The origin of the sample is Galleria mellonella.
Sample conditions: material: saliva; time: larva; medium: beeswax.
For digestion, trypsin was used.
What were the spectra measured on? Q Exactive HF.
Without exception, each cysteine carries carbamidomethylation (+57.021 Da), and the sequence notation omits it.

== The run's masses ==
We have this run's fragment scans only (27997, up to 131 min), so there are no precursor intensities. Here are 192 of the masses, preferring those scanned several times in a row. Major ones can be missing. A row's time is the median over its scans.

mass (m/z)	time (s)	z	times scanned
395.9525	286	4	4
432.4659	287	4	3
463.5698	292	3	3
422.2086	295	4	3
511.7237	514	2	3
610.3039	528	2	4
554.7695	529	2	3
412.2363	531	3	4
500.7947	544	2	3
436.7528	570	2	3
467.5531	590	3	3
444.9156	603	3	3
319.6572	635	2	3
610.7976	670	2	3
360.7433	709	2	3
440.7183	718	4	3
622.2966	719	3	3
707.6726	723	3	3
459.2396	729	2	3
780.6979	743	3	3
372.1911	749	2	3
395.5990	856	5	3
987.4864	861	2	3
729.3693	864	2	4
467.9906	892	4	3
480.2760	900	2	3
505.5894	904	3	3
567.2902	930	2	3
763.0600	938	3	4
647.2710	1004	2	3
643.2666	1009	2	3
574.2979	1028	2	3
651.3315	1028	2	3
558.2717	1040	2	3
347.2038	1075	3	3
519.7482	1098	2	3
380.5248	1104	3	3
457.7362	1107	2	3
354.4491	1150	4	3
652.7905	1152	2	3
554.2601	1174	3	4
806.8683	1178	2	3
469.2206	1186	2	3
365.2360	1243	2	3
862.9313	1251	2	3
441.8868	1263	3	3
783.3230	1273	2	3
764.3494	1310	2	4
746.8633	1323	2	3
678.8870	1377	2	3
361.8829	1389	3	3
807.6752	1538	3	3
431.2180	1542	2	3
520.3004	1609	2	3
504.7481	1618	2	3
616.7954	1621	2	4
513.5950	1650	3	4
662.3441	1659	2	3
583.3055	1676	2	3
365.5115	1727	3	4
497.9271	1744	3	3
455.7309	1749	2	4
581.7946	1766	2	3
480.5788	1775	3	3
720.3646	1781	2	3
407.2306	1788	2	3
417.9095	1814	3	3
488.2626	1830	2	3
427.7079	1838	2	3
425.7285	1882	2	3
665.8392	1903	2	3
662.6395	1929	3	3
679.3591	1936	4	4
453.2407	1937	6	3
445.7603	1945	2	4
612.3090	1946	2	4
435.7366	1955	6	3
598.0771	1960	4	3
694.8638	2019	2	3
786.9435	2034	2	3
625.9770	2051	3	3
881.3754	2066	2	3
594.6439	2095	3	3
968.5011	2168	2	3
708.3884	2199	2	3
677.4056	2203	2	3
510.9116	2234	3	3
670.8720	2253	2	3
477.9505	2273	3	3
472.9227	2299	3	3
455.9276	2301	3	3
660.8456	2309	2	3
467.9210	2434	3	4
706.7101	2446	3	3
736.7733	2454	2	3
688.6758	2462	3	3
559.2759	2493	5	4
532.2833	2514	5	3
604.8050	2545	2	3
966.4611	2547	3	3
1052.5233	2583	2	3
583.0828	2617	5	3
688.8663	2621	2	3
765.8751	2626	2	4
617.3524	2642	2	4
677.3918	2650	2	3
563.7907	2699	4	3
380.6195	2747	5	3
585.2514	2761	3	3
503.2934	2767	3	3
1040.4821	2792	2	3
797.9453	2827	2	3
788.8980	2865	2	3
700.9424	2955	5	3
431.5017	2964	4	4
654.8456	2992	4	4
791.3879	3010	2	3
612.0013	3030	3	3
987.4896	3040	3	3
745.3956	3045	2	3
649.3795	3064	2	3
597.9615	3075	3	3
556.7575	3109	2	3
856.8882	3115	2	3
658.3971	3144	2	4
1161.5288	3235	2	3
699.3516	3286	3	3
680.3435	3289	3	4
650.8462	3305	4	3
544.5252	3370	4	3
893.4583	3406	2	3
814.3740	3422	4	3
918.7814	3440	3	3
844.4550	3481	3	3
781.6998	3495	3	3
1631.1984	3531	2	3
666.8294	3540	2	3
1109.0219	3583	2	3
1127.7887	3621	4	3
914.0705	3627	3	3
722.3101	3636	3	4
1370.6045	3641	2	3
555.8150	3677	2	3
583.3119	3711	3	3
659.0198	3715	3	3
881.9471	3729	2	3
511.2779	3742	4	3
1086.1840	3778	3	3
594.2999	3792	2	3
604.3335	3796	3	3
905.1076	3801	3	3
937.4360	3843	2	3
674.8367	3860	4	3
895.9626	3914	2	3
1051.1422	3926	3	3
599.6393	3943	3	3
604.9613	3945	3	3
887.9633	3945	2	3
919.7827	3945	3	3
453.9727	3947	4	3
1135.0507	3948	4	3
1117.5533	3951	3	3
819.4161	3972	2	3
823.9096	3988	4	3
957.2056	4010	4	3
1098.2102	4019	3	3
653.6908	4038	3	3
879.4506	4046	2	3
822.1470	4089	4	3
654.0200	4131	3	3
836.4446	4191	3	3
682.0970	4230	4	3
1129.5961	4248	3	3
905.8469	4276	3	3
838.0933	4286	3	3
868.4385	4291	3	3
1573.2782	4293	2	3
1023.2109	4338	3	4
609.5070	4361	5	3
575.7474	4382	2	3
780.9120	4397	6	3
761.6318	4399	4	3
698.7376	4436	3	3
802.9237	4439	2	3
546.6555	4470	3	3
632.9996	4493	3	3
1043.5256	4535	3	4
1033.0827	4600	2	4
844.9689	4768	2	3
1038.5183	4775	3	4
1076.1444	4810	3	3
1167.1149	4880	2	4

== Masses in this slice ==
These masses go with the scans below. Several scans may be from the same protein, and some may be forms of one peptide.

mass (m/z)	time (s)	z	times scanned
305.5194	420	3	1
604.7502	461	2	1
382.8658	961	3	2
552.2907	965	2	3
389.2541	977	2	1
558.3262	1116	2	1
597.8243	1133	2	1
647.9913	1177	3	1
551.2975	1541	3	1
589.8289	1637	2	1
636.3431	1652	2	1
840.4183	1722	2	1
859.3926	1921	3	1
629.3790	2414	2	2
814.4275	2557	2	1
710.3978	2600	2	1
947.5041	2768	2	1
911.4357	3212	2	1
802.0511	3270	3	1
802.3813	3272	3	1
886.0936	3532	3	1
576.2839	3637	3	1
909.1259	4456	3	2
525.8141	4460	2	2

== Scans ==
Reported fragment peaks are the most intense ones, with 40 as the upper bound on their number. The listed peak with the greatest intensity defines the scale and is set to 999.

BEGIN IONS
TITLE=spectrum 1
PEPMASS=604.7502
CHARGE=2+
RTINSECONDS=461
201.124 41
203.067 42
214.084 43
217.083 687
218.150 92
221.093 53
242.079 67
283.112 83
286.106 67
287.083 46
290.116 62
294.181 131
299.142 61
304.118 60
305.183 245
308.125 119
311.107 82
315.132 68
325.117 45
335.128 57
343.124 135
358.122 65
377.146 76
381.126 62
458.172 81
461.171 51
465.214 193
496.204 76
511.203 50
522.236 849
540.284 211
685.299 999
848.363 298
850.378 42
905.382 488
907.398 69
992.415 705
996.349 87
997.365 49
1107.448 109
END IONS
Candidates, best first:
- TDSGYYGCSAK, almost certain
Protein: Hemolin (C7ASJ3)
Annotated peaks: 685.299 = y6; 522.236 = y5; 992.415 = y9; 217.083 = b2; 905.382 = y8; 848.363 = y7; 305.183 = y3; 465.214 = y4; 343.124 = b4-H2O; 308.125 = int SGY; 1107.448 = y10; 218.150 = y2; 286.106 = b3-H2O; 290.116 = int SGY-H2O; 381.126 = int YGC; 304.118 = b3; 221.093 = int GY; 203.067 = int DS; 201.124 = y2-NH3

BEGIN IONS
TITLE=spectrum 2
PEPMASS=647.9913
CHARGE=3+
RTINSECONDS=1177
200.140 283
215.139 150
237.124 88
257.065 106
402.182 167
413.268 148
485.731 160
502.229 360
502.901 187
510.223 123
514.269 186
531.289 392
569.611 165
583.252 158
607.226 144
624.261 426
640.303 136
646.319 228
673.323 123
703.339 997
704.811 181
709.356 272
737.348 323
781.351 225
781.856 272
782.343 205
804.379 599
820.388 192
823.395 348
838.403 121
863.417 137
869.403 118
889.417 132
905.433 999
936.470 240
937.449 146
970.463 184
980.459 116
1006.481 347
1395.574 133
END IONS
Candidates, best first:
- AKPPAEDNLTTTGDNLER, almost certain
Protein: Centromere-associated protein E (LOC113516180, A0ABM3MUH8)
Annotated peaks: 905.433 = y8; 703.339 = y6; 804.379 = y7; 624.261 = int PPAEDN; 531.289 = y4; 823.395 = b8; 1006.481 = y9; 200.140 = b2; 709.356 = b7; 936.470 = b9; 646.319 = y5; 514.269 = y4-NH3; 215.139 = int LT; 510.223 = int PPAED

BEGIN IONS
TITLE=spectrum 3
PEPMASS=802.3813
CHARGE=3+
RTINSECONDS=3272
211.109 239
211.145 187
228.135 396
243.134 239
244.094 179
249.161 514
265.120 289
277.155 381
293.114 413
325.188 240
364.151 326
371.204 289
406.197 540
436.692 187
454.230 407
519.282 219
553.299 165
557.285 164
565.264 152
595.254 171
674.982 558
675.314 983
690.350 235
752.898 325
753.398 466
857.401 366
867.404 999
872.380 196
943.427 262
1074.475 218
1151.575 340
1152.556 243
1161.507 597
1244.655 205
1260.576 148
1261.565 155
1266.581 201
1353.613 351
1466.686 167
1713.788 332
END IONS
Candidates, best first:
- VQTDFVPLNEVSMADEAWHSK at M+2, highly likely
Protein: Centromere-associated protein E (LOC113516180, A0ABM3MUH8)
Annotated peaks: 1161.507 = y10; 454.230 = int PLNE; 228.135 = b2; 857.401 = y15^2; 1713.788 = y15; 364.151 = int TDF; 371.204 = y3; 943.427 = y8; 1152.556 = y20^2; 325.188 = int PLN; 211.109 = b2-NH3; 690.350 = b6; 1074.475 = y9; 872.380 = y7; 436.692 = y7^2; 553.299 = int PLNEV; 557.285 = y4; 1260.576 = y11

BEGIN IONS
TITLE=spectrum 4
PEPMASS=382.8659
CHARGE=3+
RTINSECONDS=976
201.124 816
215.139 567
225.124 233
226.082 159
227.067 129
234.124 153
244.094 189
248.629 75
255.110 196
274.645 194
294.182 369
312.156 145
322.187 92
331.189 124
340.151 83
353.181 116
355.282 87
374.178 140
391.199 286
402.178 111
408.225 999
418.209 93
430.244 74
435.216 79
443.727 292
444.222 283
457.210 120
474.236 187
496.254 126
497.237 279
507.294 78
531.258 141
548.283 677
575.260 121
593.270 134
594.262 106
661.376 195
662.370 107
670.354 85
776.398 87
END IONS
Candidates, best first: none found

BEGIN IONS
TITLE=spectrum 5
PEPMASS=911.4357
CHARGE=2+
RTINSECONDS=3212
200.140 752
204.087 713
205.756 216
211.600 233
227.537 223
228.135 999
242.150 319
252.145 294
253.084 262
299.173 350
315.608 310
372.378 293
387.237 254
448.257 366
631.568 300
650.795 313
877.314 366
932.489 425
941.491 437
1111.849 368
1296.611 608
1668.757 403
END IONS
Candidates, best first: unassigned

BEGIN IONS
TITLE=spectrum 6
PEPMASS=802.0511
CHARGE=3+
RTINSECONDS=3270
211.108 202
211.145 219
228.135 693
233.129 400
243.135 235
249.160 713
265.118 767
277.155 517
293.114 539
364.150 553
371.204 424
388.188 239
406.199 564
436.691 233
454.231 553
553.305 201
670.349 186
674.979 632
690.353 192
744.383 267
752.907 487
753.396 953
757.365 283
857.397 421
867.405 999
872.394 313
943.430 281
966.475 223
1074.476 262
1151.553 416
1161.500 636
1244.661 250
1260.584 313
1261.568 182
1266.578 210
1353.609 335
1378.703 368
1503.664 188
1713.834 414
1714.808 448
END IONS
Candidates, best first:
- VQTDFVPLNEVSMADEAWHSK at M+1, almost certain
Protein: Centromere-associated protein E (LOC113516180, A0ABM3MUH8)
Annotated peaks: 228.135 = b2; 1161.500 = y10; 364.150 = int TDF; 454.231 = int PLNE; 371.204 = y3; 857.397 = y15^2; 872.394 = y7; 1260.584 = y11; 757.365 = y6; 943.430 = y8; 1074.476 = y9; 436.691 = y7^2; 211.108 = b2-NH3; 690.353 = b6; 1503.664 = y13

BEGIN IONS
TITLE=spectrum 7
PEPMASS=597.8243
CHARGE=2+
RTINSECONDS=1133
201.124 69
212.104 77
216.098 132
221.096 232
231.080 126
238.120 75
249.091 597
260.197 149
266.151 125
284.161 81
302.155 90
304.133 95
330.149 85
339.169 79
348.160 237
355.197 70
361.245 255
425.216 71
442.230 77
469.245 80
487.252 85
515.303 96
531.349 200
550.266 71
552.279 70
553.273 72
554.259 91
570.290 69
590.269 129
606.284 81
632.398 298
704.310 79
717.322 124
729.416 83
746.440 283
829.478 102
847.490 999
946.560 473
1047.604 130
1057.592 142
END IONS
Candidates, best first:
- M[+15.9949]TVTNTGLTIK, almost certain
Protein: Hemolin (C7ASJ3)
Annotated peaks: 847.490 = y8; 249.091 = b2; 946.560 = y9; 632.398 = y6; 746.440 = y7; 361.245 = y3; 348.160 = b3; 221.096 = a2; 531.349 = y5; 260.197 = y2; 216.098 = int TN; 1047.604 = y10; 231.080 = b2-H2O; 829.478 = y8-H2O; 515.303 = y10-H2O^2; 330.149 = b3-H2O; 729.416 = y7-NH3; 284.161 = b3-CH4SO; 201.124 = int TV

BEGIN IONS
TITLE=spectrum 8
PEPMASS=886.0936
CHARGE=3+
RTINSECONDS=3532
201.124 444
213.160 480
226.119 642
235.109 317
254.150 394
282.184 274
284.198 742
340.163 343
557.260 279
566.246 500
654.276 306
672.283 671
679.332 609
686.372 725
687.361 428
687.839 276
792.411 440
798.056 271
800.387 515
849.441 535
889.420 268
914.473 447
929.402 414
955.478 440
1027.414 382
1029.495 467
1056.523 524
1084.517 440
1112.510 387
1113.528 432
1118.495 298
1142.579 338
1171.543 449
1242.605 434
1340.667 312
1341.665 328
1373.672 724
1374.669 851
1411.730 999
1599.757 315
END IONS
Candidates, best first:
- LASLPAGTETDPPYASEYILCCVK at M+1, highly likely
Protein: Staphylococcal nuclease domain-containing protein 1 (LOC113516561, A0A6J1WVI0)
Annotated peaks: 226.119 = int PAG; 679.332 = y5; 1056.523 = b11; 800.387 = y13^2; 566.246 = y4; 1171.543 = y9; 792.411 = y6; 955.478 = y7; 1084.517 = y8; 1242.605 = y10; 254.150 = b3-H2O; 340.163 = y5^2; 1599.757 = y13; 557.260 = int PAGTET; 282.184 = int LPA

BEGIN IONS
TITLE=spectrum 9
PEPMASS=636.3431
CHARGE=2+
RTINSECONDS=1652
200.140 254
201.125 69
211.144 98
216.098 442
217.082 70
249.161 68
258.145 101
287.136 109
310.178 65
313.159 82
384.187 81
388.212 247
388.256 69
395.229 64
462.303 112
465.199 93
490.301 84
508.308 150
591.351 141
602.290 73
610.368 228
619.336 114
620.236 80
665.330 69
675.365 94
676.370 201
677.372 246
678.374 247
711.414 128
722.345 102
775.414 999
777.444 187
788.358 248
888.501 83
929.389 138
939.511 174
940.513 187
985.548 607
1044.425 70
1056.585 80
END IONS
Candidates, best first:
- TNAPLPGSYVPR, highly likely
Protein: Staphylococcal nuclease domain-containing protein 1 (LOC113516561, A0A6J1WVI0)
Annotated peaks: 775.414 = y7; 985.548 = y9; 216.098 = b2; 388.212 = y7^2; 287.136 = b3; 888.501 = y8; 384.187 = b4; 1056.585 = y10

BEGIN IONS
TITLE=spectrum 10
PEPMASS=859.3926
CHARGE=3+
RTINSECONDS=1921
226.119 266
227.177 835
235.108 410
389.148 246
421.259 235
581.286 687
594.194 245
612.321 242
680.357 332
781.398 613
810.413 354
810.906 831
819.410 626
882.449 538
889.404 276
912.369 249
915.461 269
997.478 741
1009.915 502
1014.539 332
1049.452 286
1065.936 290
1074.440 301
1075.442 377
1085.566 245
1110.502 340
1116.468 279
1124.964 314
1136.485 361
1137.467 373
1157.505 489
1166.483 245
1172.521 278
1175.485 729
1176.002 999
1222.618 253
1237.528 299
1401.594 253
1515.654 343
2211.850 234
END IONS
Candidates, best first: not identified

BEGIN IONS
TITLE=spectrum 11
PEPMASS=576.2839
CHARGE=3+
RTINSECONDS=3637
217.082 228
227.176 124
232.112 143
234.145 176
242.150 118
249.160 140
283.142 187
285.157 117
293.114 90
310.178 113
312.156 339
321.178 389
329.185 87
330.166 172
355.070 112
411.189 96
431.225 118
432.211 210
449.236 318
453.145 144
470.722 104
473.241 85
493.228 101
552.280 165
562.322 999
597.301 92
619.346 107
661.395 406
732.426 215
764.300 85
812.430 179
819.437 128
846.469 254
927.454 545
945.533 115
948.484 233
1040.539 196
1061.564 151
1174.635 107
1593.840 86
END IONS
Candidates, best first:
- DTLYECVNAVLQSSK, almost certain
Protein: Large ribosomal subunit protein uL1 (Rpl10a, A0A3G1T175)
Annotated peaks: 562.322 = y5; 661.395 = y6; 321.178 = y3; 312.156 = b3-H2O; 449.236 = y4; 846.469 = y8; 217.082 = b2; 732.426 = y7; 432.211 = y4-NH3; 234.145 = y2; 330.166 = b3; 453.145 = int YEC; 242.150 = int LQ; 431.225 = y4-H2O; 285.157 = int VNA; 945.533 = y9; 493.228 = b4; 293.114 = int YE; 764.300 = b6-H2O

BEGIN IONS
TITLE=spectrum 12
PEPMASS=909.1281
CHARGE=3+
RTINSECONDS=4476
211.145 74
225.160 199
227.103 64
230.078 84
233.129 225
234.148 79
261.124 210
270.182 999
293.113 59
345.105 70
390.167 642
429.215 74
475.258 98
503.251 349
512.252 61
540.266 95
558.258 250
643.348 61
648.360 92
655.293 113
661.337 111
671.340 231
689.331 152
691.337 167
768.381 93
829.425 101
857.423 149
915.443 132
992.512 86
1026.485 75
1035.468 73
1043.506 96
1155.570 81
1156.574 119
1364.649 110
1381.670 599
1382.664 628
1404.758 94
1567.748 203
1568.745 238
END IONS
Candidates, best first: not identified
Some peaks fit a peptide that may have been co-isolated: NDDYYLASGDNINDIQFIDTYEK (3+), giving 230.078 = b2; 345.105 = b3; 540.266 = y4; 655.293 = y5; 768.381 = y6; 915.443 = y7; 1043.506 = y8

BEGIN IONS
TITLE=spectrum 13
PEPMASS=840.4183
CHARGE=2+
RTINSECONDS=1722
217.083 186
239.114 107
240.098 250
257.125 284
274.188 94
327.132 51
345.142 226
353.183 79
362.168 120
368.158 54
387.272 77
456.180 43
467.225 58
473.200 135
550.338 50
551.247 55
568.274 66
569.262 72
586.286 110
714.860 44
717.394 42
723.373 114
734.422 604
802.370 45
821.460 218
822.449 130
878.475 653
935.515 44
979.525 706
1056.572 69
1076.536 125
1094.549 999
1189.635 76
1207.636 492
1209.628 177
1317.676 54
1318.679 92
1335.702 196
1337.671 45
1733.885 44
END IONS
Candidates, best first: unidentified

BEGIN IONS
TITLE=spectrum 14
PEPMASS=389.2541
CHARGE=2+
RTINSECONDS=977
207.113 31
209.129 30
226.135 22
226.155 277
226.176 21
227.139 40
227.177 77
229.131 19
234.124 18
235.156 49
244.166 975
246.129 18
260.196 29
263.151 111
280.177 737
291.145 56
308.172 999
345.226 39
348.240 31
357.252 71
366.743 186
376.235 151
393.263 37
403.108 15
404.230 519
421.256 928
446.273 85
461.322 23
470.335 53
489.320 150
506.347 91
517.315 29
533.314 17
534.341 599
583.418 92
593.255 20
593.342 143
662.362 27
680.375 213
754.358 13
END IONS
Candidates, best first: no reliable match

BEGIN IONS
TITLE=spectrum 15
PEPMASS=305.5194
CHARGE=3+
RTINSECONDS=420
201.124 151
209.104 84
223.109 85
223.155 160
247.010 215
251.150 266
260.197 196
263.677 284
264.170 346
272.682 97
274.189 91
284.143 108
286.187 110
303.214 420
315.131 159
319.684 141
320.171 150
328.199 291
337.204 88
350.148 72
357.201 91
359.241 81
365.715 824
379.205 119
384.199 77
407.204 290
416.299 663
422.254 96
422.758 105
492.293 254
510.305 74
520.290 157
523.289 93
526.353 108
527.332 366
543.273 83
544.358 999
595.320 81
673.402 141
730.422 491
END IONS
Candidates, best first:
- ALGEQLKR, almost certain
Protein: Centromere-associated protein E (LOC113516180, A0ABM3MUH8)
Annotated peaks: 544.358 = y4; 365.715 = y6^2; 416.299 = y3; 730.422 = y6; 303.214 = y2; 527.332 = y4-NH3; 264.170 = y4-NH3^2; 328.199 = y5-H2O^2; 315.131 = int GEQ; 673.402 = y5; 286.187 = y2-NH3; 272.682 = y4^2; 422.254 = y7^2; 357.201 = y6-NH3^2; 337.204 = y5^2

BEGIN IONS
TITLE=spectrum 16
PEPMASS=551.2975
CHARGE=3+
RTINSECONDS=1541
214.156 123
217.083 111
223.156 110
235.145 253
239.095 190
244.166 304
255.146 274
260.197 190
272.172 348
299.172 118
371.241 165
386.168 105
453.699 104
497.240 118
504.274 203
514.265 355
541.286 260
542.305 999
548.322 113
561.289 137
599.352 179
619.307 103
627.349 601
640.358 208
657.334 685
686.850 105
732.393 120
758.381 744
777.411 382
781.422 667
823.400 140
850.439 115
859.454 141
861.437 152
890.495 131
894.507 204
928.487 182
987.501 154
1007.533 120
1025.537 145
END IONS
Candidates, best first:
- KGAQEIPGLTDGNVPR, almost certain
Protein: 40S ribosomal protein S6 (Rps6, A0A3G1T1D9)
Annotated peaks: 542.305 = y5; 758.381 = y7; 657.334 = y6; 781.422 = b8; 627.349 = b6; 514.265 = b5; 272.172 = y2; 255.146 = y2-NH3; 894.507 = b9; 504.274 = y10-H2O^2; 928.487 = y9; 599.352 = a6; 371.241 = y3; 1025.537 = y10; 1007.533 = y10-H2O; 497.240 = b5-NH3; 217.083 = int TD; 386.168 = int GAQE

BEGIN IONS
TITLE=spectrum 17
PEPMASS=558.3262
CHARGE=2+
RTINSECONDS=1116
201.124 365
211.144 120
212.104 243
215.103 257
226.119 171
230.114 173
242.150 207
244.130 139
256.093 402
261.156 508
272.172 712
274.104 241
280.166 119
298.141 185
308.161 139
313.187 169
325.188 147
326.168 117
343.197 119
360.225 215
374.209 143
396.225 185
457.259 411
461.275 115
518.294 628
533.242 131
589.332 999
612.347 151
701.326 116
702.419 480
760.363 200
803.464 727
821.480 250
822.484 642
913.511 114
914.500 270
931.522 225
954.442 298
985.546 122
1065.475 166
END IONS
Candidates, best first:
- ALQTLAGTVNK, almost certain
Protein: Centromere-associated protein E (LOC113516180, A0ABM3MUH8)
Annotated peaks: 589.332 = y6; 803.464 = y8; 518.294 = y5; 261.156 = y2; 702.419 = y7; 457.259 = y9-H2O^2; 201.124 = int TV; 914.500 = y9-NH3; 212.104 = int QT-H2O; 931.522 = y9; 360.225 = y3; 242.150 = int LQ; 396.225 = b4-H2O; 230.114 = int QT; 313.187 = b3; 244.130 = y2-NH3; 343.197 = y3-NH3; 461.275 = y4; 913.511 = y9-H2O

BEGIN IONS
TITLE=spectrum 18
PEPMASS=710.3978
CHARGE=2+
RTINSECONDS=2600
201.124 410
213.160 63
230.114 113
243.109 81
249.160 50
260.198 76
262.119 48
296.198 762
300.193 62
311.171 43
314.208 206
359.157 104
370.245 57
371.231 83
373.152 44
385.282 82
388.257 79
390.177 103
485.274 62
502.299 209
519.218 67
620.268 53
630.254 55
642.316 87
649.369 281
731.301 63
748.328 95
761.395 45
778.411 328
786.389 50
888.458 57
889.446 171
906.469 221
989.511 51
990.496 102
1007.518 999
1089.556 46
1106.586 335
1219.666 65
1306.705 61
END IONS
Candidates, best first:
- LSLVTQEFNQIK, almost certain
Protein: Centromere-associated protein E (LOC113516180, A0ABM3MUH8)
Annotated peaks: 1007.518 = y8; 296.198 = b3-H2O; 201.124 = b2; 1106.586 = y9; 778.411 = y6; 649.369 = y5; 906.469 = y7; 502.299 = y4; 314.208 = b3; 889.446 = y7-NH3; 230.114 = int TQ; 359.157 = int TQE; 390.177 = int FNQ; 990.496 = y8-NH3; 371.231 = y3-NH3; 243.109 = int NQ; 388.257 = y3; 260.198 = y2; 519.218 = int QEFN; 1219.666 = y10; 213.160 = int LV; 300.193 = int SLV; 485.274 = y4-NH3; 1306.705 = y11; 370.245 = y3-H2O; 888.458 = y7-H2O; 989.511 = y8-H2O; 262.119 = int FN; 1089.556 = y9-NH3

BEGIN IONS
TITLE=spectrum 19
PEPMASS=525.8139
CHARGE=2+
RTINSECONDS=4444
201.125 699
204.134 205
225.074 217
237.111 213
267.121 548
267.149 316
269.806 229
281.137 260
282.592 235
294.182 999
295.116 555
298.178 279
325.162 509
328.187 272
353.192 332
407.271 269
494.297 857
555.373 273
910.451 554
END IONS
Candidates, best first:
- ISEKVSIFK, almost certain
Protein: Macro domain-containing protein CT2219-like (LOC113522511, A0A6J1X8M8)
Annotated peaks: 294.182 = y2; 494.297 = y4; 201.125 = b2; 407.271 = y3

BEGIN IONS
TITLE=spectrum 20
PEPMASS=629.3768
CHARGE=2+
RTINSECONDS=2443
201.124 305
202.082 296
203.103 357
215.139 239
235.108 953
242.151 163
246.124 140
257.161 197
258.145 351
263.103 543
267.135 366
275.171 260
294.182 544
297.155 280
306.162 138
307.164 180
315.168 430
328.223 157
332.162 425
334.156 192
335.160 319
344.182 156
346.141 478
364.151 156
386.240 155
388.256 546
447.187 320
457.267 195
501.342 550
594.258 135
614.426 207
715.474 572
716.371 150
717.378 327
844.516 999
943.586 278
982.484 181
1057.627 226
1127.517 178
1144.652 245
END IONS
Candidates, best first:
- LSNVETILLQK, almost certain
Protein: Centromere-associated protein E (LOC113516180, A0ABM3MUH8)
Annotated peaks: 844.516 = y7; 715.474 = y6; 501.342 = y4; 388.256 = y3; 315.168 = b3; 258.145 = y2-NH3; 201.124 = b2; 202.082 = int SN; 297.155 = b3-H2O; 943.586 = y8; 275.171 = y2; 1144.652 = y10; 215.139 = int TI; 1057.627 = y9; 614.426 = y5; 257.161 = y2-H2O; 457.267 = int ETIL; 242.151 = int LQ; 328.223 = int TIL; 344.182 = int ETI

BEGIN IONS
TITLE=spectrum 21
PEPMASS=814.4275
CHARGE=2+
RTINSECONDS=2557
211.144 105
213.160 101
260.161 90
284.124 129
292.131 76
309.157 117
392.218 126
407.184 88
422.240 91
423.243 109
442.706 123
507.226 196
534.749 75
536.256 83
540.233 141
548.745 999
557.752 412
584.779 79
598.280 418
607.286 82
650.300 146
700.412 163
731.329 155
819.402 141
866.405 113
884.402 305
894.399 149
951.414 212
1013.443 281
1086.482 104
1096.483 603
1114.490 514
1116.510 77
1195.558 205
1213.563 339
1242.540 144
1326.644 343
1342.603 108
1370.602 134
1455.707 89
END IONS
Candidates, best first:
- NVHGQNYAETVLIVA, almost certain
Protein: Hemolin (C7ASJ3)
Annotated peaks: 548.745 = b10-H2O^2; 1096.483 = b10-H2O; 1114.490 = b10; 598.280 = b11-H2O^2; 557.752 = b10^2; 1326.644 = b12; 1213.563 = b11; 884.402 = b8; 1013.443 = b9; 1195.558 = b11-H2O; 507.226 = b9^2; 650.300 = b6; 442.706 = b8^2; 213.160 = int VL; 407.184 = b7^2; 536.256 = b5; 607.286 = b11^2

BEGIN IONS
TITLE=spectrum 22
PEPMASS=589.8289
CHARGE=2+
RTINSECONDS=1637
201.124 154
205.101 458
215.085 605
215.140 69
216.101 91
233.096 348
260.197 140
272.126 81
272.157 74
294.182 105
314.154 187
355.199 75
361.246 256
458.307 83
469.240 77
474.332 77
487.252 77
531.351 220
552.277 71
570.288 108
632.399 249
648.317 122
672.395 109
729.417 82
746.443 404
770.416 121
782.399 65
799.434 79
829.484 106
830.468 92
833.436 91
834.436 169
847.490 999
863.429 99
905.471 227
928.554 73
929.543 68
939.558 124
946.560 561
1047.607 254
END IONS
Relative to scan 7, this peptide measures about 15.99 Da lighter. Recurring here: that scan's y2, y3, y5, y6, y7, y8, y9 and y10. Shifted by that mass: scan 7's b2 to 233.096.
Candidates, best first:
- MTVTNTGLTIK, almost certain
Protein: Hemolin (C7ASJ3)
Annotated peaks: 847.490 = y8; 215.085 = b2-H2O; 946.560 = y9; 205.101 = a2; 746.443 = y7; 233.096 = b2; 361.246 = y3; 1047.607 = y10; 632.399 = y6; 531.351 = y5; 314.154 = b3-H2O; 201.124 = int TV; 260.197 = y2; 829.484 = y8-H2O; 830.468 = y8-NH3; 729.417 = y7-NH3; 474.332 = y4; 928.554 = y9-H2O; 215.140 = int LT

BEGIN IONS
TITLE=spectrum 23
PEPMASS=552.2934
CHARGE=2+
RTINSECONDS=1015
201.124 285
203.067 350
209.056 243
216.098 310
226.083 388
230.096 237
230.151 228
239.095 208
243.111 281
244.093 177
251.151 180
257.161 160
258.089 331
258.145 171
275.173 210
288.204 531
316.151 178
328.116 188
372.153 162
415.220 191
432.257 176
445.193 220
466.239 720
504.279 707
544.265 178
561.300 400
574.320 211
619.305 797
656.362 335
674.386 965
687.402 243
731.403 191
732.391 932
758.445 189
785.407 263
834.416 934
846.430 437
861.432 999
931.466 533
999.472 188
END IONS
Candidates, best first:
- TNEALDAIQK at M+1, highly likely
Protein: Centromere-associated protein E (LOC113516180, A0ABM3MUH8)
Annotated peaks: 216.098 = b2; 687.402 = y6; 574.320 = y5; 275.173 = y2; 758.445 = y7; 328.116 = b3-NH3; 258.145 = y2-NH3; 257.161 = y2-H2O

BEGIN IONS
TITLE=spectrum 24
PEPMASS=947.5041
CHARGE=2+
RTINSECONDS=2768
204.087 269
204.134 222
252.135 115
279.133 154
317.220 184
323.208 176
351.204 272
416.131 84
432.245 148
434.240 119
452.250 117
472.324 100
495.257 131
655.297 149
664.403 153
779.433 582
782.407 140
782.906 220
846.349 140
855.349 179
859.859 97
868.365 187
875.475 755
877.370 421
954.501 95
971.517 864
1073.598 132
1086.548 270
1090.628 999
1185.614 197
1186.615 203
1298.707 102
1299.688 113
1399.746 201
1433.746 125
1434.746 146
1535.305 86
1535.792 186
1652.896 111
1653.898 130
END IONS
Candidates, best first:
- GSPPGVTLVDPNTNLDLGK, almost certain
Protein: Staphylococcal nuclease domain-containing protein 1 (LOC113516561, A0A6J1WVI0)
Annotated peaks: 971.517 = y9; 875.475 = y17^2; 351.204 = int PPGV; 1086.548 = y10; 204.134 = y2; 1186.615 = y11 iso1; 1399.746 = y13; 1185.614 = y11; 317.220 = y3; 432.245 = y4; 495.257 = b6; 1653.898 = y16 iso1; 452.250 = int PPGVT; 252.135 = int PPG; 1652.896 = y16; 1298.707 = y12; 954.501 = y9-NH3

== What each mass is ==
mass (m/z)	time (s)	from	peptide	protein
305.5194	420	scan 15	ALGEQLKR	Centromere-associated protein E (A0ABM3MUH8)
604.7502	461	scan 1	TDSGYYGCSAK	Hemolin (C7ASJ3)
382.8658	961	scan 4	no label	-
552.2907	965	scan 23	TNEALDAIQK at M+1	Centromere-associated protein E (A0ABM3MUH8)
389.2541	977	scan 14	no label	-
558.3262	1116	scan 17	ALQTLAGTVNK	Centromere-associated protein E (A0ABM3MUH8)
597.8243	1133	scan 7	M[+15.9949]TVTNTGLTIK	Hemolin (C7ASJ3)
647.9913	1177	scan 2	AKPPAEDNLTTTGDNLER	Centromere-associated protein E (A0ABM3MUH8)
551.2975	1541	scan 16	KGAQEIPGLTDGNVPR	Rps6
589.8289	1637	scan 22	MTVTNTGLTIK	Hemolin (C7ASJ3)
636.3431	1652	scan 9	TNAPLPGSYVPR	Staphylococcal nuclease domain-containing protein 1 (A0A6J1WVI0)
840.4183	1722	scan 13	no label	-
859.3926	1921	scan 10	no label	-
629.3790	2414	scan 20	LSNVETILLQK	Centromere-associated protein E (A0ABM3MUH8)
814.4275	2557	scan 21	NVHGQNYAETVLIVA	Hemolin (C7ASJ3)
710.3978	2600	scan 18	LSLVTQEFNQIK	Centromere-associated protein E (A0ABM3MUH8)
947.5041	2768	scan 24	GSPPGVTLVDPNTNLDLGK	Staphylococcal nuclease domain-containing protein 1 (A0A6J1WVI0)
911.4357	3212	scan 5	no label	-
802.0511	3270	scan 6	VQTDFVPLNEVSMADEAWHSK at M+1	Centromere-associated protein E (A0ABM3MUH8)
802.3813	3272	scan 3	VQTDFVPLNEVSMADEAWHSK at M+2	Centromere-associated protein E (A0ABM3MUH8)
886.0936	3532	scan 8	LASLPAGTETDPPYASEYILCCVK at M+1	Staphylococcal nuclease domain-containing protein 1 (A0A6J1WVI0)
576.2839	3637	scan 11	DTLYECVNAVLQSSK	Rpl10a
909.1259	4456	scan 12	no label	-
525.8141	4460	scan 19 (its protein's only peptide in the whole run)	ISEKVSIFK	Macro domain-containing protein CT2219-like (A0A6J1X8M8) (rests on one peptide)

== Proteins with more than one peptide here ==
- Scans 1, 7, 21 and 22: 3 peptides of Hemolin (C7ASJ3). These scans cover residues 381-391 and 396-421 of its 421 residues.
- Scans 2, 3, 6, 15, 17, 18, 20 and 23: 7 peptides of Centromere-associated protein E (LOC113516180, A0ABM3MUH8). These scans cover residues 59-66, 92-102, 113-133, 135-152, 220-240 and 498-509 of its 547 residues.
- Scans 8, 9 and 24: 3 peptides of Staphylococcal nuclease domain-containing protein 1 (LOC113516561, A0A6J1WVI0). These scans cover residues 707-718, 765-788 and 820-838 of its 895 residues.